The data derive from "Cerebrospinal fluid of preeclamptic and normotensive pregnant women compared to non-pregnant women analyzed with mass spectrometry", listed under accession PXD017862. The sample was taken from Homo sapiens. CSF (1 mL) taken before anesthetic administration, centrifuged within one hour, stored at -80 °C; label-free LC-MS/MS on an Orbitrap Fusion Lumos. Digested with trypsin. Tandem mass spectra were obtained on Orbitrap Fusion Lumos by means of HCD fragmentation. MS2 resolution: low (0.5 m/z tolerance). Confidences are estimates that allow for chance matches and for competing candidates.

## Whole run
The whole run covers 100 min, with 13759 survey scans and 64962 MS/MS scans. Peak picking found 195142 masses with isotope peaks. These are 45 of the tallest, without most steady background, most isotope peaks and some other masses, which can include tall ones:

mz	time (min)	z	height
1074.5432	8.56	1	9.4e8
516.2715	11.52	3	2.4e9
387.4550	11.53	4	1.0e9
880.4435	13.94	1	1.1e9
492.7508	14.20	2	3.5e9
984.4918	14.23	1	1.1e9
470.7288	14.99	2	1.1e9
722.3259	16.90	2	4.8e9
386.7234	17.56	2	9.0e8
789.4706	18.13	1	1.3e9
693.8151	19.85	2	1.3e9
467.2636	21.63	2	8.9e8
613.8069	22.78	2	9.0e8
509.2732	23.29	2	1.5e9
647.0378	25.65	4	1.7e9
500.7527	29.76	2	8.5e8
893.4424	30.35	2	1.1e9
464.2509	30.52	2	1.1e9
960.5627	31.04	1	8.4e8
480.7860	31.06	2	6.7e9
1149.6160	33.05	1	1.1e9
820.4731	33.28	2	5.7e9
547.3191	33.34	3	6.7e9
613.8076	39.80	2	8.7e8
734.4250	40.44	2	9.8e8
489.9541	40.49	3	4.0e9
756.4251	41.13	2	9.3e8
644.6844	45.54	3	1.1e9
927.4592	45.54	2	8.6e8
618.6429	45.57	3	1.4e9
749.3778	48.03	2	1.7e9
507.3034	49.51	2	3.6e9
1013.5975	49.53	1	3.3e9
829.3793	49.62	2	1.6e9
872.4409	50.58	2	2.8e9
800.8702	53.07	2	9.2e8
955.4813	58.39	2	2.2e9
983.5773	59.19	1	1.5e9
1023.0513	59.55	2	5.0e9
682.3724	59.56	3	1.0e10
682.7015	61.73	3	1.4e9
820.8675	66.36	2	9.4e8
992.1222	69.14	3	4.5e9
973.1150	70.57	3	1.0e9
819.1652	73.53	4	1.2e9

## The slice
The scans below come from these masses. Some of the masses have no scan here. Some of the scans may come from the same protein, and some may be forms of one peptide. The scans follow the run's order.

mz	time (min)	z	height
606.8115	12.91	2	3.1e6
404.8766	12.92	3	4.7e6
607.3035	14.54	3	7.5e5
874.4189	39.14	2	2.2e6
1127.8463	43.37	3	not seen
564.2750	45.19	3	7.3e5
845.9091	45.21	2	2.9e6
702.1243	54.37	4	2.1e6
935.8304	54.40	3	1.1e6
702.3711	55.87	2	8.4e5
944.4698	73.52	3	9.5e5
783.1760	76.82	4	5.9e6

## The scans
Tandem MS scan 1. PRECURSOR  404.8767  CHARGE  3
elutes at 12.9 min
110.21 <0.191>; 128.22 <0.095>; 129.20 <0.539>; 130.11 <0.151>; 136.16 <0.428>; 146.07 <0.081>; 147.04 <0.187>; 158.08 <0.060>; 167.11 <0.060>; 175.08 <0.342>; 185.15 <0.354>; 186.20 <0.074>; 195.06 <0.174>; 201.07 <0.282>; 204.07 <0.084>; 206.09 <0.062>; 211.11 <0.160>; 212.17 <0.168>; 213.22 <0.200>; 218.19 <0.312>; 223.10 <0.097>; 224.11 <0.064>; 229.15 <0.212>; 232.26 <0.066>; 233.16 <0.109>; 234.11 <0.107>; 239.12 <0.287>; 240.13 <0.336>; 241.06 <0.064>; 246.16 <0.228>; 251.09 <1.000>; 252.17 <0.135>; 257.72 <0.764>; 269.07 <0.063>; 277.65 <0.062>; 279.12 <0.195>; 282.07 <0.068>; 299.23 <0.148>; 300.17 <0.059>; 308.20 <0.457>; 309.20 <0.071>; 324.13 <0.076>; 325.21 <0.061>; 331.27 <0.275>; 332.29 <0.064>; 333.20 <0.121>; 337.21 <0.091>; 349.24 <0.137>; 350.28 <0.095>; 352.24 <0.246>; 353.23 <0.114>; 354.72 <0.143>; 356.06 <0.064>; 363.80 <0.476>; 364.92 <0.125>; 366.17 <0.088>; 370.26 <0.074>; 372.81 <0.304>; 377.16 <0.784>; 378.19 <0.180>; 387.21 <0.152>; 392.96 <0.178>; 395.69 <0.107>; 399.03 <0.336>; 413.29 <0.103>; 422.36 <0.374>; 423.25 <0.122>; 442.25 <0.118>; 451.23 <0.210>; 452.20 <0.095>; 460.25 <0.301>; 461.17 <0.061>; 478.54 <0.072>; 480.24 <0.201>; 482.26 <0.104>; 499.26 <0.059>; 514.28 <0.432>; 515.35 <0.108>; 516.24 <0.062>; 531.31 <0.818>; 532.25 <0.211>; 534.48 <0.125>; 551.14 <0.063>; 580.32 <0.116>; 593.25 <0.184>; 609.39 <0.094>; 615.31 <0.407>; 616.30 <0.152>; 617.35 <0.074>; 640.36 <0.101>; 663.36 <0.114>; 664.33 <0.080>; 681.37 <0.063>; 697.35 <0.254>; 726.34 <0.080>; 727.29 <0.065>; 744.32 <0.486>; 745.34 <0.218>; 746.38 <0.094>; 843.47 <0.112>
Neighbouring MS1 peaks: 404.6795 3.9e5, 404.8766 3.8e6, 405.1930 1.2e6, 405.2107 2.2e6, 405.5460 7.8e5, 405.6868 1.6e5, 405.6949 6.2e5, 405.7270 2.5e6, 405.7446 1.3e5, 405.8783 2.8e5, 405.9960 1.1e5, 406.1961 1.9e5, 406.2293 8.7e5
Labelled peaks:
  175.08 y1
  246.16 y2
  377.16 y3
  514.28 y4
  257.72 y4^2
  615.31 y5
  308.20 y5^2
  744.32 y6
  372.81 y6^2
  843.47 y7
  422.36 y7^2
  370.26 b3
  158.08 y1-NH3
  239.12 b2-H2O
  240.13 b2-NH3
  352.24 b3-H2O
  451.23 b4-H2O
  580.32 b5-H2O
  681.37 b6-H2O
  229.15 a2 or y2-NH3
  399.03 p-H2O^3
  110.21 imm. H
  378.19 y3 iso1
  515.35 y4 iso1
  616.30 y5 iso1
  745.34 y6 iso1
Likeliest peptide: QQLVETHMAR (confidence 99%)
From: Amyloid-beta precursor protein (APP, P05067)

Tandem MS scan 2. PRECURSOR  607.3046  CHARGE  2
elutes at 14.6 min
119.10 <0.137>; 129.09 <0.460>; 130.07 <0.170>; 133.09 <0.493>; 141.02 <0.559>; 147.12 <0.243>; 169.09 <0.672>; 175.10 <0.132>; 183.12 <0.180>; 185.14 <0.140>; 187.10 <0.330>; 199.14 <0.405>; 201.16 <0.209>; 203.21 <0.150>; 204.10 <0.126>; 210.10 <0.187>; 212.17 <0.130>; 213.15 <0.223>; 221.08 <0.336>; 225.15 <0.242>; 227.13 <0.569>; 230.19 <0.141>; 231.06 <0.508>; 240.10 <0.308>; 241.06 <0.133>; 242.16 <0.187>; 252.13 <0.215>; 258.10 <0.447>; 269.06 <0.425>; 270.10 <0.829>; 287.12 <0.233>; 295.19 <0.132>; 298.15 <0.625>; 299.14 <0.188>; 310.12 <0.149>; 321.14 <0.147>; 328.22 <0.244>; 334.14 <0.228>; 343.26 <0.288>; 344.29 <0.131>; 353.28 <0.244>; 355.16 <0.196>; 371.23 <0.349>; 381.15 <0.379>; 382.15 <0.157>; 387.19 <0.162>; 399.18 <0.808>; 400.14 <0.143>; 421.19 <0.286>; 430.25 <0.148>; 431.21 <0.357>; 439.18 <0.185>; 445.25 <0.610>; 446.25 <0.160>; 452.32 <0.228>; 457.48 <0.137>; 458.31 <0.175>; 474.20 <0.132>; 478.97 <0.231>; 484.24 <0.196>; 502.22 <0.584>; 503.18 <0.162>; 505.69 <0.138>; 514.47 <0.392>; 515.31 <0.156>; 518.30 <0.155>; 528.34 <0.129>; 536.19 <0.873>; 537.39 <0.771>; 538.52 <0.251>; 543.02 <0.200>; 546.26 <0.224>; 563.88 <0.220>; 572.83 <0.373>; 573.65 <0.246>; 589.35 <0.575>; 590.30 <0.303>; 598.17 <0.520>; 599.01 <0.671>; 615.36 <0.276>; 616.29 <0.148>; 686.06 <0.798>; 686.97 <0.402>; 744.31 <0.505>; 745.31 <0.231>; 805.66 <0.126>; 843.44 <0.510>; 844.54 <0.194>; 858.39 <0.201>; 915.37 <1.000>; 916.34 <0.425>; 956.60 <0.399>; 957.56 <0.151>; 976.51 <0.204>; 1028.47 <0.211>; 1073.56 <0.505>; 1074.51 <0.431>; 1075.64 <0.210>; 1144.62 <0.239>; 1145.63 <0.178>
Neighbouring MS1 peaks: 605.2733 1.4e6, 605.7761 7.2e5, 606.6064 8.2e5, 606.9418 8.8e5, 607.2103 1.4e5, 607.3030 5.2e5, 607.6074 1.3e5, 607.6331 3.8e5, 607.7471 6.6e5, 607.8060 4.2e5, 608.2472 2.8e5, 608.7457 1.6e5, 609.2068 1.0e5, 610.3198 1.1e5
Compared with scan 1, this peptide measures about 0.99 Da heavier. Recurring here: scan 1's y1, y4, y5, y6 and y7.
Labelled peaks:
  175.10 y1
  514.47 y4
  615.36 y5
  744.31 y6
  843.44 y7
  956.60 y8
  478.97 y8^2
  543.02 y9^2
  258.10 b2
  371.23 b3
  240.10 b2-H2O
  353.28 b3-H2O
  452.32 b4-H2O
  230.19 a2
  343.26 a3
  598.17 p-H2O^2
  515.31 y4 iso1
  616.29 y5 iso1
  745.31 y6 iso1
  844.54 y7 iso1
  957.56 y8 iso1
Likeliest peptide: Q[Deamidated]QLVETHMAR (confidence 60%); alternatively QQ[Deamidated]LVETHMAR (confidence 35%)
The fragments leave the site open.
From: Amyloid-beta precursor protein (APP, P05067)

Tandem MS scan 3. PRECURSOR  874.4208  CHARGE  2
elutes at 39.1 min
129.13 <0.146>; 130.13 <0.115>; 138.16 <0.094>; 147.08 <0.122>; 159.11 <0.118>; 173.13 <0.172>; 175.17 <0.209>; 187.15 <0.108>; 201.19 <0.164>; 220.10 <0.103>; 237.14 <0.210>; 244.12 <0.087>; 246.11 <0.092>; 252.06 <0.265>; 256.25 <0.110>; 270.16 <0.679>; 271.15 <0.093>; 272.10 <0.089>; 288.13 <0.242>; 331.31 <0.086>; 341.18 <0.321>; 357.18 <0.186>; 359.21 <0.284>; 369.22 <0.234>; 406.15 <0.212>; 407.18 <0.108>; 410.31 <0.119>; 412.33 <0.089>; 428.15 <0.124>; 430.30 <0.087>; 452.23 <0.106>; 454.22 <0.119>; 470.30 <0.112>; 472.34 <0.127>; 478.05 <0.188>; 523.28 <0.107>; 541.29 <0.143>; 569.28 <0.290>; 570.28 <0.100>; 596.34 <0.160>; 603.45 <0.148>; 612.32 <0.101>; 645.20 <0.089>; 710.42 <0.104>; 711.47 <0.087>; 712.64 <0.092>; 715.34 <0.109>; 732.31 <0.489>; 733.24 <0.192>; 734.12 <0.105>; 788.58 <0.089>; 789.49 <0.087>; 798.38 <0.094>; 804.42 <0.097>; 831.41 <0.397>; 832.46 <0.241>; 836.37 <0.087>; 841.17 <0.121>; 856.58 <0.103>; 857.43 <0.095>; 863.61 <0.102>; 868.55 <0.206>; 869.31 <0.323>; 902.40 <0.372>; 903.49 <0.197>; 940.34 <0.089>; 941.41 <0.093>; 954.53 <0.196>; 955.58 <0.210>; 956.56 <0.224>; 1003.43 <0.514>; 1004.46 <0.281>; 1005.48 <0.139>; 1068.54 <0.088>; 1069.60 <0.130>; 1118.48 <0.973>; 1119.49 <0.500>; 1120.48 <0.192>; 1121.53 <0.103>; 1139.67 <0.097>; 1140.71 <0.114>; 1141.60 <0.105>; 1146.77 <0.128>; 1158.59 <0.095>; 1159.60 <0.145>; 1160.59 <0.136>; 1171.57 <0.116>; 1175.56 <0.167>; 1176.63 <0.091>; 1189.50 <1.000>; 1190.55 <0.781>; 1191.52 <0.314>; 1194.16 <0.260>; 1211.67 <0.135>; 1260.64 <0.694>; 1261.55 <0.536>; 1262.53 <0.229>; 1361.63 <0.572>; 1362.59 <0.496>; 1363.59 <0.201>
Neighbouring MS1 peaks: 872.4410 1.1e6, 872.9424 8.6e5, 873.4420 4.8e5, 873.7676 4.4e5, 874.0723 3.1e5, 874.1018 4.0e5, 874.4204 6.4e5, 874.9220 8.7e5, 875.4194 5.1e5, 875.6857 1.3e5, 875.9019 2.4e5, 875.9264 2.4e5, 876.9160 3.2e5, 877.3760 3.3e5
Labelled peaks:
  175.17 y1
  246.11 y2
  406.15 y3
  569.28 y4
  732.31 y5
  831.41 y6
  902.40 y7
  1003.43 y8
  1118.48 y9
  1189.50 y10
  1260.64 y11
  1361.63 y12
  201.19 b2
  288.13 b3
  270.16 b3-H2O
  369.22 b4-H2O
  470.30 b5-H2O
  541.29 b6-H2O
  612.32 b7-H2O
  173.13 a2
  359.21 a4
  570.28 y4 iso1
  733.24 y5 iso1
  832.46 y6 iso1
  903.49 y7 iso1
  1004.46 y8 iso1
  1119.49 y9 iso1
  1190.55 y10 iso1
  1261.55 y11 iso1
  1362.59 y12 iso1
Likeliest peptide: LSSVTAADTAVYYC[Carbamidomethyl]AR (confidence 99%)
From: Immunoglobulin heavy variable 4-34 (IGHV4-34, P06331) (or a close relative)

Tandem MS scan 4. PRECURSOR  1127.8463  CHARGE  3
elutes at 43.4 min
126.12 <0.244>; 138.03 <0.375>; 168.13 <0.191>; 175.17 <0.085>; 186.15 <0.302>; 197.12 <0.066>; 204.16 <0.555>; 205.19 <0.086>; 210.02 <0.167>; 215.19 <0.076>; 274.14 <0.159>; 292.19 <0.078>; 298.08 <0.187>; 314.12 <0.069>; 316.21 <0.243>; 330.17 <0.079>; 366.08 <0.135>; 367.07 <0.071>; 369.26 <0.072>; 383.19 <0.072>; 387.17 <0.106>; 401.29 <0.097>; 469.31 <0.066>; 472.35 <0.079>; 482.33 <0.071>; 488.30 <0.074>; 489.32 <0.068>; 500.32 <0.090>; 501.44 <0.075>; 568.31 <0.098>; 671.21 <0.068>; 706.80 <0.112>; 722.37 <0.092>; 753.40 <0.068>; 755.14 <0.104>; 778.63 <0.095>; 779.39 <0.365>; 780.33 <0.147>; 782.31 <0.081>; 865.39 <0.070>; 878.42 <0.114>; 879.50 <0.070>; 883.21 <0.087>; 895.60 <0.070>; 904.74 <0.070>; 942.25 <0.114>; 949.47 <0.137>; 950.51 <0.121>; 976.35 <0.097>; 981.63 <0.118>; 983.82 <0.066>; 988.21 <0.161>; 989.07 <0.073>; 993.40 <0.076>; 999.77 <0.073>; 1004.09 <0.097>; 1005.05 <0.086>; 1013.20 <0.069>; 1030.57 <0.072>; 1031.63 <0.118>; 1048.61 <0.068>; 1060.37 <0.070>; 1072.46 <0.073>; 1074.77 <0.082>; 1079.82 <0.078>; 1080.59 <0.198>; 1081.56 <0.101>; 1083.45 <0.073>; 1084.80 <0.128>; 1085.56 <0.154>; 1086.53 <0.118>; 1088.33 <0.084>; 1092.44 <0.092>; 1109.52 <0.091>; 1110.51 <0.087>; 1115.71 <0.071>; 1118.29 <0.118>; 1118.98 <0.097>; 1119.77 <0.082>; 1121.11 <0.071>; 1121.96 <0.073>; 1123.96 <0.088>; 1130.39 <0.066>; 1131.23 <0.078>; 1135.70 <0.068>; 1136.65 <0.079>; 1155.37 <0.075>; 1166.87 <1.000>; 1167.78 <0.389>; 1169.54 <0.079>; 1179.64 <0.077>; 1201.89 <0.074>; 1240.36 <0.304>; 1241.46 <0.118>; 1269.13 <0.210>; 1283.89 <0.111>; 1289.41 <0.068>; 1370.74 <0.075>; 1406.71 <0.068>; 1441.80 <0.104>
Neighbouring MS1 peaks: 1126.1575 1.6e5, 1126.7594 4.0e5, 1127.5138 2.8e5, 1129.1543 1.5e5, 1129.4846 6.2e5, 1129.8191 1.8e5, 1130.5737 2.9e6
Labelled peaks:
  175.17 y1
  488.30 y5
  722.37 y7
  779.39 y8
  878.42 y9
  949.47 y10
  1135.70 y11
  568.31 y11^2
  1074.77 y23^2
  1118.29 y24^2
  1166.87 y25^2
  1240.36 y26^2
  1283.89 y27^2
  215.19 b2
  316.21 b3
  500.32 b5
  1088.33 b23^2
  1123.96 b24^2
  197.12 b2-H2O
  298.08 b3-H2O
  482.33 b5-H2O
  401.29 a4
  780.33 y8 iso1
  879.50 y9 iso1
Likeliest peptide: VDTIAADESFPSSSSSSSSSSSAAWAVGPHGAGQR selected as M+1 (confidence 80%); alternatively another sequence or form (confidence 20%)
From: Ephrin type-B receptor 6 (EPHB6, O15197), if the peptide is right

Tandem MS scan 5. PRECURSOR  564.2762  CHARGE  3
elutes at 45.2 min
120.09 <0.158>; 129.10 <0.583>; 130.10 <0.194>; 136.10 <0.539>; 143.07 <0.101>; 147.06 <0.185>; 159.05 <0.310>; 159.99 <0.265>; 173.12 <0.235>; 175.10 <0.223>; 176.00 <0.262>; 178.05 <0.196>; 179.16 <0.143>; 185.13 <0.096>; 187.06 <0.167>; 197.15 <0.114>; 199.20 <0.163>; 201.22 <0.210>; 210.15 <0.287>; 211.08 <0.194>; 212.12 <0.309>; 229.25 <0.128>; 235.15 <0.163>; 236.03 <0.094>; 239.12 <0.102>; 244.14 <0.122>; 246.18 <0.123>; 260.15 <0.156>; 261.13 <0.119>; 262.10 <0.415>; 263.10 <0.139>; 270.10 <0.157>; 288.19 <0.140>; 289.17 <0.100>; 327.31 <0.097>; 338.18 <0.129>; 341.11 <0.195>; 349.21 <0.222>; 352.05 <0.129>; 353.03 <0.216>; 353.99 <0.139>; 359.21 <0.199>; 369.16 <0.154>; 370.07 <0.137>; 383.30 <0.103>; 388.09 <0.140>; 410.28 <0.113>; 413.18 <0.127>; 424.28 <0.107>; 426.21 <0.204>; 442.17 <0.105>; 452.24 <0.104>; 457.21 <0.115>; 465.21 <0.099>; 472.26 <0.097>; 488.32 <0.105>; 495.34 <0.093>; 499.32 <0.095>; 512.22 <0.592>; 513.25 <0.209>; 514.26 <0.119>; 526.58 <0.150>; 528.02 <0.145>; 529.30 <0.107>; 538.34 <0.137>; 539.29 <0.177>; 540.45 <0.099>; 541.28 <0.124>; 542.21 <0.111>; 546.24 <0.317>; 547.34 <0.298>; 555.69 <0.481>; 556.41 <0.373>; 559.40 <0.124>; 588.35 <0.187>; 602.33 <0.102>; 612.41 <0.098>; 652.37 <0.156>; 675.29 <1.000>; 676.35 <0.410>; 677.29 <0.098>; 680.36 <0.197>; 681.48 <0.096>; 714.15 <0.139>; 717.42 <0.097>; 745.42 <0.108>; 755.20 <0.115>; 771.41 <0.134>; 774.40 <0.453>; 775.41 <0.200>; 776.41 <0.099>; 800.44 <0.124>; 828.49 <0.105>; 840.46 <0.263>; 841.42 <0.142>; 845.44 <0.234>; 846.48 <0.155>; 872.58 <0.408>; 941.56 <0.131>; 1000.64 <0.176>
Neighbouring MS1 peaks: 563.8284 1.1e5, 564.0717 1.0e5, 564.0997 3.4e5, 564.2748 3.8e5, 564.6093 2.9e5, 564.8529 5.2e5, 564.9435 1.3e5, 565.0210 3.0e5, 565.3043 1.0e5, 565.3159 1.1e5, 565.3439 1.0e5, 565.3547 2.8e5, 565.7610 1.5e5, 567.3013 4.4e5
Compared with scan 3, the neutral mass is about 57.02 Da lighter. Recurring here: that scan's b2, b3, y1 and y2. Shifted by that mass: that scan's y3 to 349.21, y4 to 512.22, y5 to 675.29, y6 to 774.40, y7 to 845.44.
Labelled peaks:
  175.10 y1
  246.18 y2
  349.21 y3
  512.22 y4
  675.29 y5
  774.40 y6
  845.44 y7
  602.33 y11^2
  201.22 b2
  288.19 b3
  488.32 b5
  559.40 b6
  745.42 b8
  612.41 b7-H2O
  173.12 a2
  136.10 imm. Y
  513.25 y4 iso1
  676.35 y5 iso1
  775.41 y6 iso1
Likeliest peptide: LSSVTAADTAVYYCAR (confidence 99%)
From: Immunoglobulin heavy variable 4-34 (IGHV4-34, P06331) (or a close relative)

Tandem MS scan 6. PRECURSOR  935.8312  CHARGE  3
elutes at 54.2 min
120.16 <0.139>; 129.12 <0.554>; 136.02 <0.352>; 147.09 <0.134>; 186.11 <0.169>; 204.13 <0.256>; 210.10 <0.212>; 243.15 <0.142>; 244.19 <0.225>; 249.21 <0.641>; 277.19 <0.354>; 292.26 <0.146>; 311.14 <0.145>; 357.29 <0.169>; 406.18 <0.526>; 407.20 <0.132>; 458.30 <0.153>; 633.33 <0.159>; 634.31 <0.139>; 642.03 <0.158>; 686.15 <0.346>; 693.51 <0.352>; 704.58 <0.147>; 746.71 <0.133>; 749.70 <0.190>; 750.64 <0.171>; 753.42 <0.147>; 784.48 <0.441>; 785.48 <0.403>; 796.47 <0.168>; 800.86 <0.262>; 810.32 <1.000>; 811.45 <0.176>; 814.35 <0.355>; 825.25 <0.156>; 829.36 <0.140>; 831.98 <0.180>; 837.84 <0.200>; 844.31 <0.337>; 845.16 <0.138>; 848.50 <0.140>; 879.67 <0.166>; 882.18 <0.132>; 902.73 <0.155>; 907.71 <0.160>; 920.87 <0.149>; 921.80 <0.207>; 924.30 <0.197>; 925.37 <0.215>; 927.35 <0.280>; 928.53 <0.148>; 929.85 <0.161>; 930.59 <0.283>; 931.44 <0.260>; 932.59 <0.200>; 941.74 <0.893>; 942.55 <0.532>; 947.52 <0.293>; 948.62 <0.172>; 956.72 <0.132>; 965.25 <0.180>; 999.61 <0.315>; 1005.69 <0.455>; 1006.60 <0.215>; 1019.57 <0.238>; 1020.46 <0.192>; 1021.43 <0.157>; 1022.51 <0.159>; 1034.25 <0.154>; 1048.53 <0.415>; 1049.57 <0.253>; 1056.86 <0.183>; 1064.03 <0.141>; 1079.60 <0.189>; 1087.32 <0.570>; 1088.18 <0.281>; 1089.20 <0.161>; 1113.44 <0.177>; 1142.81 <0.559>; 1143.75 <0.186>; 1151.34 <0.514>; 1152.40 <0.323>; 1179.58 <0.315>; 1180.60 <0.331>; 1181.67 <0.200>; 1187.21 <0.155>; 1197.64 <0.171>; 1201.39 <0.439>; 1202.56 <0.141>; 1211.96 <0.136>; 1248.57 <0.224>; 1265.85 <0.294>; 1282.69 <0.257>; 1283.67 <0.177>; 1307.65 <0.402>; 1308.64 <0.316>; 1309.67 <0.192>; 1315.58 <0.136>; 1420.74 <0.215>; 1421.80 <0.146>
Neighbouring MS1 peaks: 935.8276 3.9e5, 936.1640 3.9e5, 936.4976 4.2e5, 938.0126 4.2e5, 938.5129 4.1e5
Labelled peaks:
  784.48 y7
  947.52 y8
  1048.53 y9
  1179.58 y10
  1307.65 y11
  1420.74 y12
  941.74 y16^2
  1005.69 y17^2
  1087.32 y18^2
  1151.34 y19^2
  277.19 b2
  406.18 b3
  633.33 b5
  796.47 b6
  1248.57 b10
  693.51 b11^2
  814.35 b13^2
  879.67 b14^2
  1180.60 b19^2
  1265.85 b21^2
  249.21 a2
  136.02 imm. Y
  407.20 b3 iso1
  948.62 y8 iso1
  1049.57 y9 iso1
  1308.64 y11 iso1
  1421.80 y12 iso1
Likeliest peptide: YLEVQYKPQVHIQMTYPLQGLTR (confidence 99%)
From: Cell adhesion molecule 1 (CADM1, Q9BY67)

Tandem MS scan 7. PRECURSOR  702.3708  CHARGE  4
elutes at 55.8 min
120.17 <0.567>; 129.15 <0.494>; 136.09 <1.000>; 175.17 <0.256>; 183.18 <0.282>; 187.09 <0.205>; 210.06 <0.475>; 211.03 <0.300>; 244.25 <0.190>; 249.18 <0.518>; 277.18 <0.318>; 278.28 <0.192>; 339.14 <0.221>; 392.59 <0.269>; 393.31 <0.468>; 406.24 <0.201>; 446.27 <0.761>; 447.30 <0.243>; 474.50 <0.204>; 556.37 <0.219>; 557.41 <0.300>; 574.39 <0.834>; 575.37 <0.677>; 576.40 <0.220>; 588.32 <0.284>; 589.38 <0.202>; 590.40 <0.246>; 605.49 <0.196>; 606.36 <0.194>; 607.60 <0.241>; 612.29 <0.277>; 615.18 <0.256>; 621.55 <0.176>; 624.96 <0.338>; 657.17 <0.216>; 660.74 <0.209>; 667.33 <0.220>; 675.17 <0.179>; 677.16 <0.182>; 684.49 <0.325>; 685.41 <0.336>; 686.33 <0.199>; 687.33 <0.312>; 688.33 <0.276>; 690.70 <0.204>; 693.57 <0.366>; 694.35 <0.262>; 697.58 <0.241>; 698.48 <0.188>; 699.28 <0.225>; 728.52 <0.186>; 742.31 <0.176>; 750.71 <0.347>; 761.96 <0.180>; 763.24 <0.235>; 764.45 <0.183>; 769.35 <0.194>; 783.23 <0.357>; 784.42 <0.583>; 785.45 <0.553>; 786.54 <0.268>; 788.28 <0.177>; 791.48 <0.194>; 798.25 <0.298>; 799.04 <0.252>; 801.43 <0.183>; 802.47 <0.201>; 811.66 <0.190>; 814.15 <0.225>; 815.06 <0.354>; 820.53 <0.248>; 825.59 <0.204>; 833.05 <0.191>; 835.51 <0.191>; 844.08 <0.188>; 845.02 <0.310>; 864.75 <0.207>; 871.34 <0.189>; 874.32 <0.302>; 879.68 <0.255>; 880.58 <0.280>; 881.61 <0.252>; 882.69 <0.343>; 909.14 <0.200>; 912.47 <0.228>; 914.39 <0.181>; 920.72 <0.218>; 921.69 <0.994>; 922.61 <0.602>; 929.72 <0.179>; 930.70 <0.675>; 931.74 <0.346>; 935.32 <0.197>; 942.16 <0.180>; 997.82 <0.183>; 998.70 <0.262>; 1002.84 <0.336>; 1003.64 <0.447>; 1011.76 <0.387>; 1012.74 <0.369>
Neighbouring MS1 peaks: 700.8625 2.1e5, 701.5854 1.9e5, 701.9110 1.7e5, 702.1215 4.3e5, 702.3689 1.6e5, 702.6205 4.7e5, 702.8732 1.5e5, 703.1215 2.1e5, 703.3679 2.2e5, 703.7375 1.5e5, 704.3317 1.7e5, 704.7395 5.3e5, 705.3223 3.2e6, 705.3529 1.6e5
Labelled peaks:
  175.17 y1
  446.27 y4
  574.39 y5
  687.33 y6
  784.42 y7
  942.16 y16^2
  277.18 b2
  406.24 b3
  624.96 b10^2
  693.57 b11^2
  930.70 b15^2
  556.37 y5-H2O
  249.18 a2
  136.09 imm. Y
  447.30 y4 iso1
Likeliest peptide: YLEVQYKPQVHIQ[Deamidated]MTYPLQGLTR (confidence 50%); alternatively YLEVQYKPQ[Deamidated]VHIQMTYPLQGLTR (confidence 20%); alternatively YLEVQYKPQVHIQMTYPLQ[Deamidated]GLTR (confidence 10%); alternatively YLEVQ[Deamidated]YKPQVHIQMTYPLQGLTR (confidence 10%)
The fragments leave the site open.
From: Cell adhesion molecule 1 (CADM1, Q9BY67)

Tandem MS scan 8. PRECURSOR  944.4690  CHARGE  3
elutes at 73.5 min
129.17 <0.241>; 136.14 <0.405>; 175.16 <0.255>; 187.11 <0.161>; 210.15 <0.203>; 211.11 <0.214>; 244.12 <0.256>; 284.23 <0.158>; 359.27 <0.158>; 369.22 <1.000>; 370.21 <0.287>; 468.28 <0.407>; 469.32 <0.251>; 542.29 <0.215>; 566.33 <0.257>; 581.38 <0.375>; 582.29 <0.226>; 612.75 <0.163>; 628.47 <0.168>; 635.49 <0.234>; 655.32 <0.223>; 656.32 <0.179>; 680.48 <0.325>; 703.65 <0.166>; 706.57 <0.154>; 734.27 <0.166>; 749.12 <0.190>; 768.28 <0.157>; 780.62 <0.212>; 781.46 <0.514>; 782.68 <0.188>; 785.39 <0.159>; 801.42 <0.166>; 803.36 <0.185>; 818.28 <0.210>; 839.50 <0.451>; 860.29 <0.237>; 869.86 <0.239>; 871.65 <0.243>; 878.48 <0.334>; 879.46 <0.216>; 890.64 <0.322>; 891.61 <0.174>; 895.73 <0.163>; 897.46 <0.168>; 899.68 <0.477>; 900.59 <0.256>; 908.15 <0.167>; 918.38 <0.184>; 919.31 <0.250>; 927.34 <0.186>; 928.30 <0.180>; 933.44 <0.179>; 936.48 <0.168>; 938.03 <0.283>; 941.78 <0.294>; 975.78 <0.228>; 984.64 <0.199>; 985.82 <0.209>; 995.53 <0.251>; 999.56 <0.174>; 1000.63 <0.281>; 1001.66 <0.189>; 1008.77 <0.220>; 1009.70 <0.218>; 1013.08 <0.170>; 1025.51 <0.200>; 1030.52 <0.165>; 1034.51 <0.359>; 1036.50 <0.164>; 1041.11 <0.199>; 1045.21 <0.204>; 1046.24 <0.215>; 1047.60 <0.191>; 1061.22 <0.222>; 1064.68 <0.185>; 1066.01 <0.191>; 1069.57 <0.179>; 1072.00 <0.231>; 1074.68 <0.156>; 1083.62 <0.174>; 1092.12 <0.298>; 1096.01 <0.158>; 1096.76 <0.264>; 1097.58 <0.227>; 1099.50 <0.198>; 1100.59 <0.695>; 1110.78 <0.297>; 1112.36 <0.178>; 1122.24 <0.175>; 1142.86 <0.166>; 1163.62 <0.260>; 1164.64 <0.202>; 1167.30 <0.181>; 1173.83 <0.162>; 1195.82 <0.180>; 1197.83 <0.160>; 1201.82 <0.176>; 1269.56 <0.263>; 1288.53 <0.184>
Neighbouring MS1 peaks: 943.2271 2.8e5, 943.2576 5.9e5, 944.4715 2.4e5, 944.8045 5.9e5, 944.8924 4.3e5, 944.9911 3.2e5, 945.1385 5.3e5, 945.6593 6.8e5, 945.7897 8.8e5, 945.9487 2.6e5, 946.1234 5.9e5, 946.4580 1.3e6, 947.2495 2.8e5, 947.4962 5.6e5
Labelled peaks:
  175.16 y1
  369.22 y3
  468.28 y4
  581.38 y5
  680.48 y6
  781.46 y7
  995.53 y9
  1096.76 y10
  899.68 y16^2
  542.29 b4
  655.32 b5
  818.28 b6
  1034.51 b8
  890.64 y16-H2O^2
  136.14 imm. Y
  370.21 y3 iso1
  1097.58 y10 iso1
Likeliest peptide: YFCQLYTDPPQESYTTITVLVPPR (confidence 99%)
From: Cell adhesion molecule 1 (CADM1, Q9BY67)

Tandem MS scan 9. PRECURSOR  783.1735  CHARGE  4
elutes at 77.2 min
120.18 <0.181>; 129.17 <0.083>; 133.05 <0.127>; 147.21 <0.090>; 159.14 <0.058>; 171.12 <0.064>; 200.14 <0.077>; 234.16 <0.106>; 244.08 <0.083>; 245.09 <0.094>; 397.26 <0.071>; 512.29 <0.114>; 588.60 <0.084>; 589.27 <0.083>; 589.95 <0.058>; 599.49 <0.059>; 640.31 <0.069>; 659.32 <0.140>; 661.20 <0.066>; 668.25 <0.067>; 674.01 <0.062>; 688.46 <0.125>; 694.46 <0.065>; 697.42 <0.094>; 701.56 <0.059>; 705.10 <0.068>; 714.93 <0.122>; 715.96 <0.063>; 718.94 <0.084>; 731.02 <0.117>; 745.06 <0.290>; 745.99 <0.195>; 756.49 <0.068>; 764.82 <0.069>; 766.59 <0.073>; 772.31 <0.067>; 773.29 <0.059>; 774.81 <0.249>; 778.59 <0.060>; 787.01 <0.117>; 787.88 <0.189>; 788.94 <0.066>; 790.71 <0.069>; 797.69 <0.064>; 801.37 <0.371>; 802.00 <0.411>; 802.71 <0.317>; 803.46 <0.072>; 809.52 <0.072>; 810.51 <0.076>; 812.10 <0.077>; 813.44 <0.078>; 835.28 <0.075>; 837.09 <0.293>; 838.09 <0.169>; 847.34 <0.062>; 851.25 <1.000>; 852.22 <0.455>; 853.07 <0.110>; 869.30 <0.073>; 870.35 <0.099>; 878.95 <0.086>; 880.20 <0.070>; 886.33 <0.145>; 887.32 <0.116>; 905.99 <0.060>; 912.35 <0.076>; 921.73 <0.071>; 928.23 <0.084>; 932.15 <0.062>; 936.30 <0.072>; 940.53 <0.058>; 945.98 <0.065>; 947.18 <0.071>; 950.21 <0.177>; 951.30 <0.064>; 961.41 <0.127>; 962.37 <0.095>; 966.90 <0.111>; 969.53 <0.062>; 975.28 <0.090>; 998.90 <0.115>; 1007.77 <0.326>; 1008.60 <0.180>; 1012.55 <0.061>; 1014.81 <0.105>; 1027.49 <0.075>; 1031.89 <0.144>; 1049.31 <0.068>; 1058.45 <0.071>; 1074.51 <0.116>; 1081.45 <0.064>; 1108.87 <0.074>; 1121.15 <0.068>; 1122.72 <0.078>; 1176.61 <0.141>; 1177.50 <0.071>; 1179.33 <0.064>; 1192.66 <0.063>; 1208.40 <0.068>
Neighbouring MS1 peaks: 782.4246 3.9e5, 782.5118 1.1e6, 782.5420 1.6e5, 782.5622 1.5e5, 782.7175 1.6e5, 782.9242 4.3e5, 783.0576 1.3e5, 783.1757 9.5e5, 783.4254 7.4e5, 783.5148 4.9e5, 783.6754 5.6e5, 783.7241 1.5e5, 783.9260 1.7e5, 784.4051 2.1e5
Labelled peaks:
  147.21 y1
  234.16 y2
  512.29 y4
  659.32 y5
  772.31 y6
  886.33 y7
  714.93 y12^2
  688.46 b11^2
  745.06 b12^2
  801.37 b13^2
  851.25 b14^2
  950.21 b16^2
  1007.77 b17^2
  870.35 b7-NH3
  589.27 a5
  120.18 imm. F
Likeliest peptide: TIVRFNRPFLMIIVPTDTQNIFFMSK selected as M+1 (confidence 50%); alternatively TIVRFNRPFLMIIVPTDTQ[Deamidated]NIFFMSK (confidence 30%); alternatively TIVRFNRPFLMIIVPTDTQN[Deamidated]IFFMSK (confidence 5%); alternatively another sequence or form (confidence 15%)
From: Alpha-1-antichymotrypsin (SERPINA3, P01011)

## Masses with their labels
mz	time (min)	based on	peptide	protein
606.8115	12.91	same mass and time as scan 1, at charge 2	QQLVETHMAR	APP
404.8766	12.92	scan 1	QQLVETHMAR	APP
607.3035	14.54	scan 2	Q[Deamidated]QLVETHMAR (site uncertain)	APP
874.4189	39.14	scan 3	LSSVTAADTAVYYC[Carbamidomethyl]AR	IGHV4-34 (or a close relative)
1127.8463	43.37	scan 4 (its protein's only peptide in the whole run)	VDTIAADESFPSSSSSSSSSSSAAWAVGPHGAGQR selected as M+1 (uncertain)	EPHB6, if the peptide is right (rests on one peptide)
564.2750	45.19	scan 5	LSSVTAADTAVYYCAR	IGHV4-34 (or a close relative)
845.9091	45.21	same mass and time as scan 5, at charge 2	LSSVTAADTAVYYCAR	IGHV4-34 (or a close relative)
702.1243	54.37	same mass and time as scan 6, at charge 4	YLEVQYKPQVHIQMTYPLQGLTR	CADM1
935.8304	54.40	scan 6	YLEVQYKPQVHIQMTYPLQGLTR	CADM1
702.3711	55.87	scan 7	YLEVQYKPQVHIQ[Deamidated]MTYPLQGLTR (site uncertain)	CADM1
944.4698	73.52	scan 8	YFCQLYTDPPQESYTTITVLVPPR	CADM1
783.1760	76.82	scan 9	TIVRFNRPFLMIIVPTDTQNIFFMSK selected as M+1 (modification uncertain)	SERPINA3

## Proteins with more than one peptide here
- Scans 6, 7 and 8: 2 peptides of Cell adhesion molecule 1 (CADM1, Q9BY67). These scans cover residues 122-145 and 236-258 of its 442 residues.